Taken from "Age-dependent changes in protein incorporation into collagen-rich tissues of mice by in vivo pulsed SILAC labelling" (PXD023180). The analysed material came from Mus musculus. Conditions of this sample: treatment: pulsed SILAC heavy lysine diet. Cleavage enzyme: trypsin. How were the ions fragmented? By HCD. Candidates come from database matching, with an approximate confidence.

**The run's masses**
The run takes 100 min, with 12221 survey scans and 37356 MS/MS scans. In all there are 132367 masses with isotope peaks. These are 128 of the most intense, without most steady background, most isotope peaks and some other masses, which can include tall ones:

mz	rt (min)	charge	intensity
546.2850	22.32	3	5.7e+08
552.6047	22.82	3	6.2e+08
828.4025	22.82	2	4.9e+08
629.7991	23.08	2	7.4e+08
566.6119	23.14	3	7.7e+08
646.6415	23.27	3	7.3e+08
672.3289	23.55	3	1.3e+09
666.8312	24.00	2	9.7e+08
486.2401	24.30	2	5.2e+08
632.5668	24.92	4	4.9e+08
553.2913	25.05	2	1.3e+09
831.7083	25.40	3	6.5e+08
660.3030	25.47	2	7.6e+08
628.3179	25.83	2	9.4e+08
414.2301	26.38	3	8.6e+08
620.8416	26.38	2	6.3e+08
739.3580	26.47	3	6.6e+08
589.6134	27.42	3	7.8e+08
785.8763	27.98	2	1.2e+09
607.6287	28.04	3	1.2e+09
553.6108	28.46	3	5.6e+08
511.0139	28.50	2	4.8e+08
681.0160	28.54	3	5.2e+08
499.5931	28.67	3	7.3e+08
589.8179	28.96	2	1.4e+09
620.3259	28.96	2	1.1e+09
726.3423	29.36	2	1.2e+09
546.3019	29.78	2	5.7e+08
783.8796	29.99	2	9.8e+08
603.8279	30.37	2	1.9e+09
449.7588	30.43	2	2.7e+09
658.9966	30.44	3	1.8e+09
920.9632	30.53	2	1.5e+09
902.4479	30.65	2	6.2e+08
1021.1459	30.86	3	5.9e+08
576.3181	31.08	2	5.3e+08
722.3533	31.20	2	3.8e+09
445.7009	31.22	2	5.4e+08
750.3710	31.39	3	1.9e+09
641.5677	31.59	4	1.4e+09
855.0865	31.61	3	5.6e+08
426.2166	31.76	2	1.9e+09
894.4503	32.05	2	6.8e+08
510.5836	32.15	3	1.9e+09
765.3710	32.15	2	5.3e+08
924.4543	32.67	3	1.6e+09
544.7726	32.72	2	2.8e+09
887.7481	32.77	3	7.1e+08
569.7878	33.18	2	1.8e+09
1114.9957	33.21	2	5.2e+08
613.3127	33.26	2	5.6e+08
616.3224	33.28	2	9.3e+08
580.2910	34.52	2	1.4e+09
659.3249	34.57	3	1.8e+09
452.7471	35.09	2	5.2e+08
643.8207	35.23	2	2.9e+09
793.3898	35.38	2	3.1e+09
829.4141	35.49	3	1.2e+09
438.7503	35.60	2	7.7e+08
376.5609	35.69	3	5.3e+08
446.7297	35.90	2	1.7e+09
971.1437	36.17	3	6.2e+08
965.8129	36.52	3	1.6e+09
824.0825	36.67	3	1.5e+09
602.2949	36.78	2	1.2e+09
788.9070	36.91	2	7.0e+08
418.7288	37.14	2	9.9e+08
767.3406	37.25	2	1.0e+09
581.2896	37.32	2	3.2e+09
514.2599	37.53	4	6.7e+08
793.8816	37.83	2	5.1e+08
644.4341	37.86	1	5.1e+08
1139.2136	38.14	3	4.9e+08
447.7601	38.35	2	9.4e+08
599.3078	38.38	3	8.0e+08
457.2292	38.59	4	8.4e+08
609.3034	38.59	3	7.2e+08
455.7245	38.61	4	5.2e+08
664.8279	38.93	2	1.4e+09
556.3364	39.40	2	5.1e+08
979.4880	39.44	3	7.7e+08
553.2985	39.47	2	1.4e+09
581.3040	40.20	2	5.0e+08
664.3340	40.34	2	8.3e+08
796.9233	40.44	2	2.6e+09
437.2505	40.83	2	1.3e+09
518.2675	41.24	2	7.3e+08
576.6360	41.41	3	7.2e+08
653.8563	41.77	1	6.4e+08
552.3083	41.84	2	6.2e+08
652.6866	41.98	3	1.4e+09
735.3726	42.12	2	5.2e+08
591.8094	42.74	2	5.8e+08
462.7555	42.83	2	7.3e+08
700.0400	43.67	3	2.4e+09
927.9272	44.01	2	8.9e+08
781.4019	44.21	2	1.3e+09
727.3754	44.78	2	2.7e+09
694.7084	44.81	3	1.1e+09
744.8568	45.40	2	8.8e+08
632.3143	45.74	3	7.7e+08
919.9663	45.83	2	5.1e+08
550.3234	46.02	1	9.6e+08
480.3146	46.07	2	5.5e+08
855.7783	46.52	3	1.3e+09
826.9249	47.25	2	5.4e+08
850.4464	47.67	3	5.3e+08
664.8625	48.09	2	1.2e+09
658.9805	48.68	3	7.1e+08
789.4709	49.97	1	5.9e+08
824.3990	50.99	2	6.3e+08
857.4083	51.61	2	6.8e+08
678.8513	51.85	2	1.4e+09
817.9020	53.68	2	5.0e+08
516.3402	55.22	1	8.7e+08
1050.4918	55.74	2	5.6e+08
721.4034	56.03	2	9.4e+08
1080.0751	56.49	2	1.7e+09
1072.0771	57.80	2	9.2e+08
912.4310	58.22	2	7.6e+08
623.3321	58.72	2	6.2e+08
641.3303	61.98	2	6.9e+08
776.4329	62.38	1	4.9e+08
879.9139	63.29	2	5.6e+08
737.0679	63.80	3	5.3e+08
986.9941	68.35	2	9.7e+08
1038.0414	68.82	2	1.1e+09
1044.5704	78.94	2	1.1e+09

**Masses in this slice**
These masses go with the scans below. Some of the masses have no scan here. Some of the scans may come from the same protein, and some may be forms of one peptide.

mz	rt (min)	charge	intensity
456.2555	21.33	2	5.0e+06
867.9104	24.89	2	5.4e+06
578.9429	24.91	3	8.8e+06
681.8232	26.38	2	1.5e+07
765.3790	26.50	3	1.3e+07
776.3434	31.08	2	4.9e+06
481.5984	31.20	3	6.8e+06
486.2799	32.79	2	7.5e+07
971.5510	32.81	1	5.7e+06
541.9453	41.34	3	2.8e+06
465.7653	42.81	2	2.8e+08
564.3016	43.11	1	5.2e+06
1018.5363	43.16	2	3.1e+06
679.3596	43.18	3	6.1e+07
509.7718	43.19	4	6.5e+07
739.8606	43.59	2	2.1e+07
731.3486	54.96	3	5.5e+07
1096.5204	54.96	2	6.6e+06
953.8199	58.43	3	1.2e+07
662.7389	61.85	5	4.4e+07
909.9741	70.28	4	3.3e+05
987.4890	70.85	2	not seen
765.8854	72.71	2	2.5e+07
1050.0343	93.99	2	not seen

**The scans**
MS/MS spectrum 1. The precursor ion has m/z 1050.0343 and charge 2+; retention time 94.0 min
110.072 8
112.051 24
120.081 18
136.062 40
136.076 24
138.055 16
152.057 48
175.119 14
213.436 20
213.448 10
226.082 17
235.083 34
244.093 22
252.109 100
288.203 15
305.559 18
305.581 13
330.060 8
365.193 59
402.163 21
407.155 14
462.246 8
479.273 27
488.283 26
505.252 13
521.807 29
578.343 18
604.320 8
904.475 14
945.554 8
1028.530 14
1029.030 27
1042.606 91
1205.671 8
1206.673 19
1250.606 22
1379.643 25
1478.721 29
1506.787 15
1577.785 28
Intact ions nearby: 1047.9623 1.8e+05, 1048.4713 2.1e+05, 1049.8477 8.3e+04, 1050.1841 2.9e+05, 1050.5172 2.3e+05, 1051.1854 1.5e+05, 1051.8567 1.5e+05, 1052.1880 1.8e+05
Peak annotations: 175.119 is y1, 288.203 is y2, 488.283 is y4, 904.475 is y8, 1250.606 is y11, 1379.643 is y12, 1478.721 is y13, 1577.785 is y14, 235.083 is b2-H2O, 505.252 is b4-NH3, 604.320 is b5-NH3, 110.072 is Imm-H
Possible identities:
* N[+0.9840]HIRVVESMQSTLDAEIR	very low, 35%
* NHIRVVESMQSTLDAEIR at M+1	very low, 30%
* NHLRVVESMQSTLDAEIR at M+1	very low, 30%
Protein: Myosin-4 (Myh4, Q5SX39) (or a close relative)

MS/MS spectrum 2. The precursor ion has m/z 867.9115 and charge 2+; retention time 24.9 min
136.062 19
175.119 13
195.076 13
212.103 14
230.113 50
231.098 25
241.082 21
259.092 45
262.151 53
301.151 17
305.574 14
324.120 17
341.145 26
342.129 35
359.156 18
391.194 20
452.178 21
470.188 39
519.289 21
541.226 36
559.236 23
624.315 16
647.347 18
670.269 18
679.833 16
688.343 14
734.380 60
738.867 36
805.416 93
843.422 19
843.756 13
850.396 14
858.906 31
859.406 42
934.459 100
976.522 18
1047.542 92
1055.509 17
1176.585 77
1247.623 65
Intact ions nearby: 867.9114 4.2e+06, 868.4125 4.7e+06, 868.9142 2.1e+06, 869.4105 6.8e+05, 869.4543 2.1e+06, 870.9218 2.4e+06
Peak annotations: 175.119 is y1, 262.151 is y2, 391.194 is y3, 519.289 is y4, 647.347 is y5, 734.380 is y6, 805.416 is y7, 934.459 is y8, 1047.542 is y9, 1176.585 is y10, 1247.623 is y11, 624.315 is y11²⁺, 688.343 is y12²⁺, 738.867 is y13²⁺, 259.092 is b2, 559.236 is b5, 679.833 is y12-NH3²⁺, 241.082 is b2-H2O, 342.129 is b3-H2O, 470.188 is b4-H2O, 541.226 is b5-H2O, 670.269 is b6-H2O, 231.098 is a2, 858.906 is precursor-H2O²⁺, 212.103 is int TQ-H2O, 230.113 is int TQ, 301.151 is int TQA, 341.145 is int ETQ-H2O, 359.156 is int ETQ, 859.406 is precursor-H2O²⁺ M+1
Possible identities:
* EETQAELEASQKESR	very high, 99%
Protein: Myosin-4 (Myh4, Q5SX39)

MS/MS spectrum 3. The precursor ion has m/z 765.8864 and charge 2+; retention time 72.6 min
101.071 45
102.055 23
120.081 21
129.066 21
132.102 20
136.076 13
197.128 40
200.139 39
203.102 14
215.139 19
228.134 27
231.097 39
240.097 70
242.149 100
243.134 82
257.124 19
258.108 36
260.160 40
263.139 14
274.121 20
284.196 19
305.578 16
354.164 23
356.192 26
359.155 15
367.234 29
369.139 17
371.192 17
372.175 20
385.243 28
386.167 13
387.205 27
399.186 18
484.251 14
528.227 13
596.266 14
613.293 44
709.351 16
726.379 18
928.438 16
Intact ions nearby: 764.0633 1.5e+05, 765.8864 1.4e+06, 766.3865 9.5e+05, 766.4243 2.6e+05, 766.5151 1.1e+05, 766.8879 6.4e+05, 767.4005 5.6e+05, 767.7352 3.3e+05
Peak annotations: 132.102 is y1, 260.160 is y2, 228.134 is b2, 356.192 is b3, 484.251 is b4, 613.293 is b5, 726.379 is b6, 928.438 is b8, 242.149 is y2-H2O, 243.134 is y2-NH3, 371.192 is y3-H2O, 372.175 is y3-NH3, 596.266 is b5-NH3, 709.351 is b6-NH3, 200.139 is a2, 359.155 is int TEQ, 386.167 is int QQE, 101.071 is Imm-Q, 102.055 is Imm-E
Possible identities:
* NLQQEISDLTEQI	very high, 99%
Protein: Myosin-4 (Myh4, Q5SX39) (or a close relative)

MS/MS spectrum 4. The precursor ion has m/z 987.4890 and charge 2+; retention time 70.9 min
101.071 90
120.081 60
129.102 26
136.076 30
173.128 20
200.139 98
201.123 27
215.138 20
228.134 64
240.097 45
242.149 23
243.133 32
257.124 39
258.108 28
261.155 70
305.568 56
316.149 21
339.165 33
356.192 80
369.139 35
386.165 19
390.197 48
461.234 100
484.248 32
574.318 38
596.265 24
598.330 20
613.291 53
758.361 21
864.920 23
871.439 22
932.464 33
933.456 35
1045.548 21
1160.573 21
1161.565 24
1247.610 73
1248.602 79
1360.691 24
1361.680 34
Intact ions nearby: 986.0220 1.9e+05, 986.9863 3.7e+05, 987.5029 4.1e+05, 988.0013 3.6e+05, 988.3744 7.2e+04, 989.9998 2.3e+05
Peak annotations: 261.155 is y3, 390.197 is y4, 461.234 is y5, 574.318 is y6, 932.464 is y9, 1045.548 is y10, 1160.573 is y11, 1247.610 is y12, 1360.691 is y13, 228.134 is b2, 356.192 is b3, 484.248 is b4, 613.291 is b5, 129.102 is y1-H2O, 864.920 is y16-NH3²⁺, 339.165 is b3-NH3, 596.265 is b5-NH3, 200.139 is a2, 173.128 is int IS-CO, 201.123 is int IS, 215.138 is int LT, 240.097 is int QE-H2O, 242.149 is int LQ, 243.133 is int EI, 257.124 is int QQ, 258.108 is int QE, 316.149 is int ISD, 386.165 is int QQE, 101.071 is Imm-Q
Possible identities:
* NLQQEISDLTEQIAEGGK at M+1	moderate, 80%
Protein: Myosin-4 (Myh4, Q5SX39) (or a close relative), if the peptide is right

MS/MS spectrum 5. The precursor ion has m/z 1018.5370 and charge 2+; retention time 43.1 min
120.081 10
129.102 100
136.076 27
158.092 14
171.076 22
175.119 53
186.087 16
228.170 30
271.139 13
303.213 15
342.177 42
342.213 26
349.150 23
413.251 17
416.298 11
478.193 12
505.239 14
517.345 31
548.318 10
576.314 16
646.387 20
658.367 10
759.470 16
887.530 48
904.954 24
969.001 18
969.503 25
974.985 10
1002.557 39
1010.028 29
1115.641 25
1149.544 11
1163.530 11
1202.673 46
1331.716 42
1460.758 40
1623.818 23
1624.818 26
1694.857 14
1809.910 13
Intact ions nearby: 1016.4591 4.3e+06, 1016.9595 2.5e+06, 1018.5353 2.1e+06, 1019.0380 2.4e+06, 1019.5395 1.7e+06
Peak annotations: 175.119 is y1, 303.213 is y2, 416.298 is y3, 517.345 is y4, 646.387 is y5, 759.470 is y6, 887.530 is y7, 1002.557 is y8, 1115.641 is y9, 1202.673 is y10, 1331.716 is y11, 1460.758 is y12, 1623.818 is y13, 1694.857 is y14, 904.954 is y15²⁺, 969.001 is y16²⁺, 228.170 is b2, 342.213 is b3, 413.251 is b4, 576.314 is b5, 1149.544 is b10, 158.092 is y1-NH3, 548.318 is a5, 1010.028 is precursor-NH3²⁺, 186.087 is int NA, 349.150 is int NAY, 478.193 is int NAYE, 136.076 is Imm-Y, 969.503 is y16²⁺ M+1, 1624.818 is y13 M+1
Possible identities:
* VKNAYEESLDQLETLKR	very high, 99%
Protein: Myosin-4 (Myh4, Q5SX39)

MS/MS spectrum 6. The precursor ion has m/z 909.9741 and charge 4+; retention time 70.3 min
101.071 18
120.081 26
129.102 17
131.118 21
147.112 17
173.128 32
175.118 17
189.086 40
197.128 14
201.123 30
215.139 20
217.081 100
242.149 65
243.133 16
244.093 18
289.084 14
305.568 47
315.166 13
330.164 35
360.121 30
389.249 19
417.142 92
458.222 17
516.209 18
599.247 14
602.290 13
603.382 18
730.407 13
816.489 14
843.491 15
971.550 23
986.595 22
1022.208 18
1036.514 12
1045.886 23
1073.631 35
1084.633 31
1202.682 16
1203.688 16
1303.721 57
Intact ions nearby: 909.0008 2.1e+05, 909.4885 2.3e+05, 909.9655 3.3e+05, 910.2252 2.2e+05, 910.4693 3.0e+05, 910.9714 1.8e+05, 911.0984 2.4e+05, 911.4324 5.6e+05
Peak annotations: 147.112 is y1, 730.407 is y6, 843.491 is y7, 971.550 is y8, 1084.633 is y9, 217.081 is b2, 330.164 is b3, 458.222 is b4, 129.102 is y1-H2O, 189.086 is a2, 315.166 is int EGK, 101.071 is Imm-Q
Possible identities:
* SELQASLEEAEASLEHEEGKILRIQLELNQVK at M+3	low, 60%
* SELQASLEEAEASLEHEEGKILRIQ[+0.9840]LELNQVK at M+2	very low, 20%
* SELQ[+0.9840]ASLEEAEASLEHEEGKILRIQLELNQVK at M+2	very low, 10%
The 1 Da shift has two readings: isotope or deamidation.
Protein: Myosin-4 (Myh4, Q5SX39)

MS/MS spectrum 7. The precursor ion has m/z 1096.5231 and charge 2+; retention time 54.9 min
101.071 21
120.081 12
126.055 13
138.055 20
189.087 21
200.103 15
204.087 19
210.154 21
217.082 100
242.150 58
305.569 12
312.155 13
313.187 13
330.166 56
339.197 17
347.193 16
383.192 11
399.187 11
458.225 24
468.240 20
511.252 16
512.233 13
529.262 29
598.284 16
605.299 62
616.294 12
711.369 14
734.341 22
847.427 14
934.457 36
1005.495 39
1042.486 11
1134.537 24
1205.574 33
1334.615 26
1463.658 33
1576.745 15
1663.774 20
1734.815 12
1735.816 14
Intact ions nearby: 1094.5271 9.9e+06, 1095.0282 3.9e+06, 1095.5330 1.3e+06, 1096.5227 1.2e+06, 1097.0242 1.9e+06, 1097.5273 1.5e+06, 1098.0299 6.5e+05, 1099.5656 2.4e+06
Peak annotations: 210.154 is y2, 339.197 is y3, 468.240 is y4, 605.299 is y5, 734.341 is y6, 847.427 is y7, 934.457 is y8, 1005.495 is y9, 1134.537 is y10, 1205.574 is y11, 1334.615 is y12, 1463.658 is y13, 1576.745 is y14, 1663.774 is y15, 1734.815 is y16, 217.082 is b2, 330.166 is b3, 458.225 is b4, 529.262 is b5, 616.294 is b6, 312.155 is b3-H2O, 511.252 is b5-H2O, 512.233 is b5-NH3, 598.284 is b6-H2O, 711.369 is b7-H2O, 189.087 is a2, 200.103 is int QA, 242.150 is int LQ, 313.187 is int LQA, 101.071 is Imm-Q, 1735.816 is y16 M+1
Possible identities:
* SELQASLEEAEASLEHEEGK[+6.0201]	very high, 99%
Protein: Myosin-4 (Myh4, Q5SX39)

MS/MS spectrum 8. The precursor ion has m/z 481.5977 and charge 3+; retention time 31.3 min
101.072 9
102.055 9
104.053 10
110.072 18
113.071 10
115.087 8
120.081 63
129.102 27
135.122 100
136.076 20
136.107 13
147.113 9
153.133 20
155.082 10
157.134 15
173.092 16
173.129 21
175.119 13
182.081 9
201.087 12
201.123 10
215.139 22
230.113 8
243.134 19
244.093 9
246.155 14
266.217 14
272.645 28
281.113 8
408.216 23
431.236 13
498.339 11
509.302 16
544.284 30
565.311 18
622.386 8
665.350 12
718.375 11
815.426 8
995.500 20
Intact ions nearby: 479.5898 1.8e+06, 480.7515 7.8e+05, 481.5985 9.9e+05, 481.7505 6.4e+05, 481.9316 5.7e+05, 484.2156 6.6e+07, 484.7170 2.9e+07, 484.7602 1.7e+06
Peak annotations: 153.133 is y1, 266.217 is y2, 509.302 is y4, 622.386 is y5, 995.500 is y8, 565.311 is y9²⁺, 665.350 is y11²⁺, 135.122 is y1-H2O, 136.107 is y1-NH3, 157.134 is a2, 101.072 is Imm-Q, 102.055 is Imm-E
Possible identities:
* IAEK[+6.0201]DEEIDQLK[+6.0201]	very high, 98%
Protein: Myosin-4 (Myh4, Q5SX39) (or a close relative)

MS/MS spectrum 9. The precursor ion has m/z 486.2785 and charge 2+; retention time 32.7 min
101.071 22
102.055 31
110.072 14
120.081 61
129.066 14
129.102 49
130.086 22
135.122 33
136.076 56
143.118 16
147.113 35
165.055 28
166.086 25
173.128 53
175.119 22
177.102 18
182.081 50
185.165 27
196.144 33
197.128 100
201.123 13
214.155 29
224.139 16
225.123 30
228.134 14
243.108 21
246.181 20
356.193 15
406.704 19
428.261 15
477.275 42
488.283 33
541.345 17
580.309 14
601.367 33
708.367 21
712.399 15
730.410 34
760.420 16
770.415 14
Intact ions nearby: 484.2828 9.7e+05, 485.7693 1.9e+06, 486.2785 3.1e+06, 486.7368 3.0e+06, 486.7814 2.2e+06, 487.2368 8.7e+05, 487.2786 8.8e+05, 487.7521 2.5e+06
Peak annotations: 147.113 is y1, 246.181 is y2, 488.283 is y4, 601.367 is y5, 730.410 is y6, 129.102 is y1-H2O, 130.086 is y1-NH3, 712.399 is y6-H2O, 224.139 is b2-H2O, 225.123 is b2-NH3, 580.309 is b5-H2O, 708.367 is b6-H2O, 101.071 is a1, 214.155 is a2, 477.275 is precursor-H2O²⁺, 356.193 is int LNQ, 102.055 is Imm-E
Possible identities:
* QLELNQVK	very high, 99%
Protein: Myosin-4 (Myh4, Q5SX39) (or a close relative)

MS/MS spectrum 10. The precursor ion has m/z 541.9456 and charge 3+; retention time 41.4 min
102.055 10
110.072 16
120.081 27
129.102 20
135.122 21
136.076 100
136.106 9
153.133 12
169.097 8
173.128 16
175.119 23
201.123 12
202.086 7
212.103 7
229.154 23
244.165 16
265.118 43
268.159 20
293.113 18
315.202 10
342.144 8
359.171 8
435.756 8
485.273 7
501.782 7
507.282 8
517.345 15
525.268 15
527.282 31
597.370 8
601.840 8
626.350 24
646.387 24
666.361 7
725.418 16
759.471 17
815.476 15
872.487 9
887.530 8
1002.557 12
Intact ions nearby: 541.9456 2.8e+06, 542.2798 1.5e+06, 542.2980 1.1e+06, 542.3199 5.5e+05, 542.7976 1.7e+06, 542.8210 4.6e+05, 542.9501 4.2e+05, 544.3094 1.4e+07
Relative to scan 5, this peptide measures about 412.24 Da lighter. Recurring here: scan 5's y1, y4, y5, y6, y7 and y8.
Peak annotations: 175.119 is y1, 517.345 is y4, 646.387 is y5, 759.471 is y6, 887.530 is y7, 1002.557 is y8, 501.782 is y8²⁺, 601.840 is y10²⁺, 666.361 is y11²⁺, 293.113 is b2, 435.756 is y7-NH3²⁺, 265.118 is a2, 173.128 is int SL-CO, 201.123 is int SL, 102.055 is Imm-E, 136.076 is Imm-Y
Possible identities:
* YEESLDQLETLKR	very high, 99%
Protein: Myosin-4 (Myh4, Q5SX39) (or a close relative)

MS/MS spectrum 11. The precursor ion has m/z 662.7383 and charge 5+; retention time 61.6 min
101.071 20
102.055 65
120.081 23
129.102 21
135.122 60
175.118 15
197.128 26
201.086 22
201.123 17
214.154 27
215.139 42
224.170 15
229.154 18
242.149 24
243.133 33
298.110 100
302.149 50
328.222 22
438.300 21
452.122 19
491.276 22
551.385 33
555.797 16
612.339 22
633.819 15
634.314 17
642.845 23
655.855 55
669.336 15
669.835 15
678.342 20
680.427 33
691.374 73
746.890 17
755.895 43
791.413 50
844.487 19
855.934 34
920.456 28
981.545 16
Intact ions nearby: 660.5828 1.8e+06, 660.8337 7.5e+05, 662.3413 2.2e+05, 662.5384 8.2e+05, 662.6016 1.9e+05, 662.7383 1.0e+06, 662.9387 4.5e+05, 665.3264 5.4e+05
Peak annotations: 175.118 is y1, 844.487 is y7, 981.545 is y8, 491.276 is y8²⁺, 555.797 is y9²⁺, 612.339 is y10²⁺, 655.855 is y11²⁺, 691.374 is y12²⁺, 755.895 is y13²⁺, 791.413 is y14²⁺, 855.934 is y15²⁺, 920.456 is y16²⁺, 242.149 is b2, 746.890 is y13-H2O²⁺, 101.071 is a1, 214.154 is a2, 102.055 is Imm-E
Possible identities:
* QIDQEKSELQASLEEAEASLEHEEGKILR	high, 90%
Protein: Myosin-4 (Myh4, Q5SX39)

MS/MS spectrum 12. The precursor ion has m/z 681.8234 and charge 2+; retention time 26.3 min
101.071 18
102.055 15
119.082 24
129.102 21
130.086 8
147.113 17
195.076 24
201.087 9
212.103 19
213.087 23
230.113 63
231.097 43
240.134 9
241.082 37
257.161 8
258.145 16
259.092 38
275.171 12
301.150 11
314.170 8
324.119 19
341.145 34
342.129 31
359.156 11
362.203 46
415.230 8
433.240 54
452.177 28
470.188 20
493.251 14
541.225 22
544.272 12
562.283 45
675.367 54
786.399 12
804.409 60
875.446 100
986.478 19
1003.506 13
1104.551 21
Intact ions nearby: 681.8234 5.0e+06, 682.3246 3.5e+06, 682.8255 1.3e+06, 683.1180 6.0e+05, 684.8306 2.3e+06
Relative to scan 2, this peptide measures about 372.18 Da lighter. The peaks in common include that scan's b2. Moved by the same mass: that scan's y4 to 147.113 (y1 here), y5 to 275.171 (y2 here), y6 to 362.203 (y3 here), y7 to 433.240 (y4 here), y8 to 562.283 (y5 here).
Peak annotations: 147.113 is y1, 275.171 is y2, 362.203 is y3, 433.240 is y4, 562.283 is y5, 675.367 is y6, 804.409 is y7, 875.446 is y8, 1003.506 is y9, 1104.551 is y10, 259.092 is b2, 129.102 is y1-H2O, 130.086 is y1-NH3, 257.161 is y2-H2O, 258.145 is y2-NH3, 415.230 is y4-H2O, 544.272 is y5-H2O, 786.399 is y7-H2O, 986.478 is y9-NH3, 493.251 is y9-H2O²⁺, 241.082 is b2-H2O, 342.129 is b3-H2O, 470.188 is b4-H2O, 541.225 is b5-H2O, 102.055 is a1, 231.097 is a2, 201.087 is int AE, 212.103 is int TQ-H2O, 230.113 is int TQ, 301.150 is int TQA, 314.170 is int AEL, 341.145 is int ETQ-H2O, 359.156 is int ETQ, 101.071 is Imm-Q
Possible identities:
* EETQAELEASQK	very high, 99%
Protein: Myosin-4 (Myh4, Q5SX39)

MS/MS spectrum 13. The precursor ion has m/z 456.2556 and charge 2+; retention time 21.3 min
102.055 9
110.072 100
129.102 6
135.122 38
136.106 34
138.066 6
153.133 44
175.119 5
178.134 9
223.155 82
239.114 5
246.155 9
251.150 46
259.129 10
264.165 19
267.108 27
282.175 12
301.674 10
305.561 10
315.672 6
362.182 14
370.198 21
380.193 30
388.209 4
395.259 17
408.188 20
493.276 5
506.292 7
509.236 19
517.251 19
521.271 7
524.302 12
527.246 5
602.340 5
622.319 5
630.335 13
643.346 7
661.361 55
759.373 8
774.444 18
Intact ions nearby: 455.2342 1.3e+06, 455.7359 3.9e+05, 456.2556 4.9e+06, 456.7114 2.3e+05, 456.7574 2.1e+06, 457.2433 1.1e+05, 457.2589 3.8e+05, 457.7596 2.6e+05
Peak annotations: 153.133 is y1, 282.175 is y2, 395.259 is y3, 524.302 is y4, 661.361 is y5, 774.444 is y6, 251.150 is b2, 388.209 is b3, 517.251 is b4, 259.129 is b4²⁺, 630.335 is b5, 315.672 is b5²⁺, 759.373 is b6, 380.193 is b6²⁺, 135.122 is y1-H2O, 136.106 is y1-NH3, 264.165 is y2-H2O, 506.292 is y4-H2O, 643.346 is y5-H2O, 370.198 is b3-H2O, 223.155 is a2, 602.340 is a5, 239.114 is int HE-CO, 267.108 is int HE, 493.276 is int IHEL, 509.236 is int HELE, 102.055 is Imm-E, 110.072 is Imm-H
Possible identities:
* HIHELEK[+6.0201]	very high, 99%
Protein: Myosin-4 (Myh4, Q5SX39) (or a close relative)

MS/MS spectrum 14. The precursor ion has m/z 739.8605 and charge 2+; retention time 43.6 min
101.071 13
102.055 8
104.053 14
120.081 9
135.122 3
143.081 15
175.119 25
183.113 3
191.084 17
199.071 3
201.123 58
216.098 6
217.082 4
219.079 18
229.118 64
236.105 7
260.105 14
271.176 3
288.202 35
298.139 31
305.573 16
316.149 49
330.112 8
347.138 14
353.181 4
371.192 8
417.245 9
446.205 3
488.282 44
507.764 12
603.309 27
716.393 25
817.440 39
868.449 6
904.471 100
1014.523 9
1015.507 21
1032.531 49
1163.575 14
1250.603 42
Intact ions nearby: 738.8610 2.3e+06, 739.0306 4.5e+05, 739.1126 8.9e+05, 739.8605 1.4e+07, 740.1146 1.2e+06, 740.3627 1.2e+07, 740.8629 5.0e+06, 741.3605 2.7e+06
Peak annotations: 175.119 is y1, 288.202 is y2, 417.245 is y3, 488.282 is y4, 603.309 is y5, 716.393 is y6, 817.440 is y7, 904.471 is y8, 1032.531 is y9, 1163.575 is y10, 1250.603 is y11, 229.118 is b2, 316.149 is b3, 271.176 is y2-NH3, 1014.523 is y9-H2O, 1015.507 is y9-NH3, 507.764 is y9-H2O²⁺, 298.139 is b3-H2O, 201.123 is a2, 191.084 is int SM-CO, 199.071 is int ES-H2O, 216.098 is int QS, 217.082 is int ES, 219.079 is int SM, 260.105 is int MQ, 347.138 is int SMQ, 101.071 is Imm-Q, 102.055 is Imm-E, 104.053 is Imm-M
Possible identities:
* VESMQSTLDAEIR	very high, 99%
Protein: Myosin-4 (Myh4, Q5SX39) (or a close relative)

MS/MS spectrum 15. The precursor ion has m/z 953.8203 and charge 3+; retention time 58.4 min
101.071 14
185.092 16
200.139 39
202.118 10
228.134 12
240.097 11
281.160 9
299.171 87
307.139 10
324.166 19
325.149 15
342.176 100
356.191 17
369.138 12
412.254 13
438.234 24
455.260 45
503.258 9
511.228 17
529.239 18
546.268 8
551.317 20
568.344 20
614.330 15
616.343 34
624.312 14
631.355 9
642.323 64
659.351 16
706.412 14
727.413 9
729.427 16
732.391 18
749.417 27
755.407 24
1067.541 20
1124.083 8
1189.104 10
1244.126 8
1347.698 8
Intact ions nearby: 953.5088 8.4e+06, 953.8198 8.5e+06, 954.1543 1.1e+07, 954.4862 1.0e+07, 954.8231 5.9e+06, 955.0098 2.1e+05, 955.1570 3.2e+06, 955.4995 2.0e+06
Peak annotations: 1347.698 is y12, 1067.541 is y19²⁺, 1124.083 is y20²⁺, 228.134 is b2, 356.191 is b3, 1244.126 is y22-NH3²⁺, 200.139 is a2, 101.071 is Imm-Q
Possible identities:
* NLQQEISDLTEQIAEGGKHIHELEK	low, 60%
Protein: Myosin-4 (Myh4, Q5SX39) (or a close relative), if the peptide is right

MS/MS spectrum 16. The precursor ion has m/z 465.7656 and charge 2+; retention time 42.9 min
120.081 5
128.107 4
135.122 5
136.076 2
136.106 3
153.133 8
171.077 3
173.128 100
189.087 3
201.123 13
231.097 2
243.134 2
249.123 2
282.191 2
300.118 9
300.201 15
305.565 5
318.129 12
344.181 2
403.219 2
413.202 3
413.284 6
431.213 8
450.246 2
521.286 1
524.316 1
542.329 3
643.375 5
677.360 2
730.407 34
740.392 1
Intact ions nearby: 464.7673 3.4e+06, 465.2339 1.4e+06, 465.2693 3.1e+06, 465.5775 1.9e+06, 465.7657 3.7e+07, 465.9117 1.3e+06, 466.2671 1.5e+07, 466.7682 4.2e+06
Peak annotations: 153.133 is y1, 300.201 is y2, 413.284 is y3, 542.329 is y4, 643.375 is y5, 730.407 is y6, 201.123 is b2, 135.122 is y1-H2O, 136.106 is y1-NH3, 282.191 is y2-H2O, 524.316 is y4-H2O, 173.128 is a2, 171.077 is int ST-H2O, 189.087 is int ST, 231.097 is int TE, 243.134 is int EL, 300.118 is int STE-H2O, 318.129 is int STE, 344.181 is int TEL, 431.213 is int LSTE, 120.081 is Imm-F
Possible identities:
* SLSTELFK[+6.0201]	low, 50%
* SLSTEIFK[+6.0201]	low, 50%
Leucine and isoleucine cannot be told apart here.
Protein: Myosin-4 (Myh4, Q5SX39) (or a close relative)

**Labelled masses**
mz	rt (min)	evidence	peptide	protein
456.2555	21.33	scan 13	HIHELEK[+6.0201]	Myh4 (or a close relative)
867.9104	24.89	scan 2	EETQAELEASQKESR	Myh4
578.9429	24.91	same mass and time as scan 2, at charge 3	EETQAELEASQKESR	Myh4
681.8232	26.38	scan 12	EETQAELEASQK	Myh4
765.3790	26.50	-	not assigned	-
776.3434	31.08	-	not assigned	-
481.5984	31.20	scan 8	IAEK[+6.0201]DEEIDQLK[+6.0201]	Myh4 (or a close relative)
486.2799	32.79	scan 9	QLELNQVK	Myh4 (or a close relative)
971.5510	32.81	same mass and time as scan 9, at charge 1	QLELNQVK	Myh4 (or a close relative)
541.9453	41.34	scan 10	YEESLDQLETLKR	Myh4 (or a close relative)
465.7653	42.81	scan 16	SLSTELFK[+6.0201] (I or L uncertain)	Myh4 (or a close relative)
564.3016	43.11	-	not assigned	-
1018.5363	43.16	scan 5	VKNAYEESLDQLETLKR	Myh4
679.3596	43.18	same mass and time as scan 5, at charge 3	VKNAYEESLDQLETLKR	Myh4
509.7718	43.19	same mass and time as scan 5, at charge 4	VKNAYEESLDQLETLKR	Myh4
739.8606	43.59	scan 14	VESMQSTLDAEIR	Myh4 (or a close relative)
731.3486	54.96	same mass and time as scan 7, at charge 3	SELQASLEEAEASLEHEEGK[+6.0201]	Myh4
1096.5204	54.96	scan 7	SELQASLEEAEASLEHEEGK[+6.0201]	Myh4
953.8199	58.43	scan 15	NLQQEISDLTEQIAEGGKHIHELEK (uncertain)	Myh4 (or a close relative), if the peptide is right
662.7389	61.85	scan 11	QIDQEKSELQASLEEAEASLEHEEGKILR	Myh4
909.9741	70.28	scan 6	SELQASLEEAEASLEHEEGKILRIQLELNQVK at M+3 (uncertain)	Myh4
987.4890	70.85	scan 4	NLQQEISDLTEQIAEGGK at M+1 (uncertain)	Myh4 (or a close relative), if the peptide is right
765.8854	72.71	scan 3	NLQQEISDLTEQI	Myh4 (or a close relative)
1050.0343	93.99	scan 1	N[+0.9840]HIRVVESMQSTLDAEIR (I or L uncertain)	Myh4 (or a close relative)

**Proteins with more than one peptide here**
- Scans 1, 2, 3, 5, 6, 7, 8, 9, 10, 11, 12, 13, 14 and 16: 14 peptides of Myosin-4 (Myh4, Q5SX39). These scans cover residues 1465-1504, 1508-1520, 1526-1532, 1536-1573, 1580-1591 and 1593-1610 of its 1939 residues. 8 of the peptides could also come from a close relative. Scans 4 and 15 may belong here too.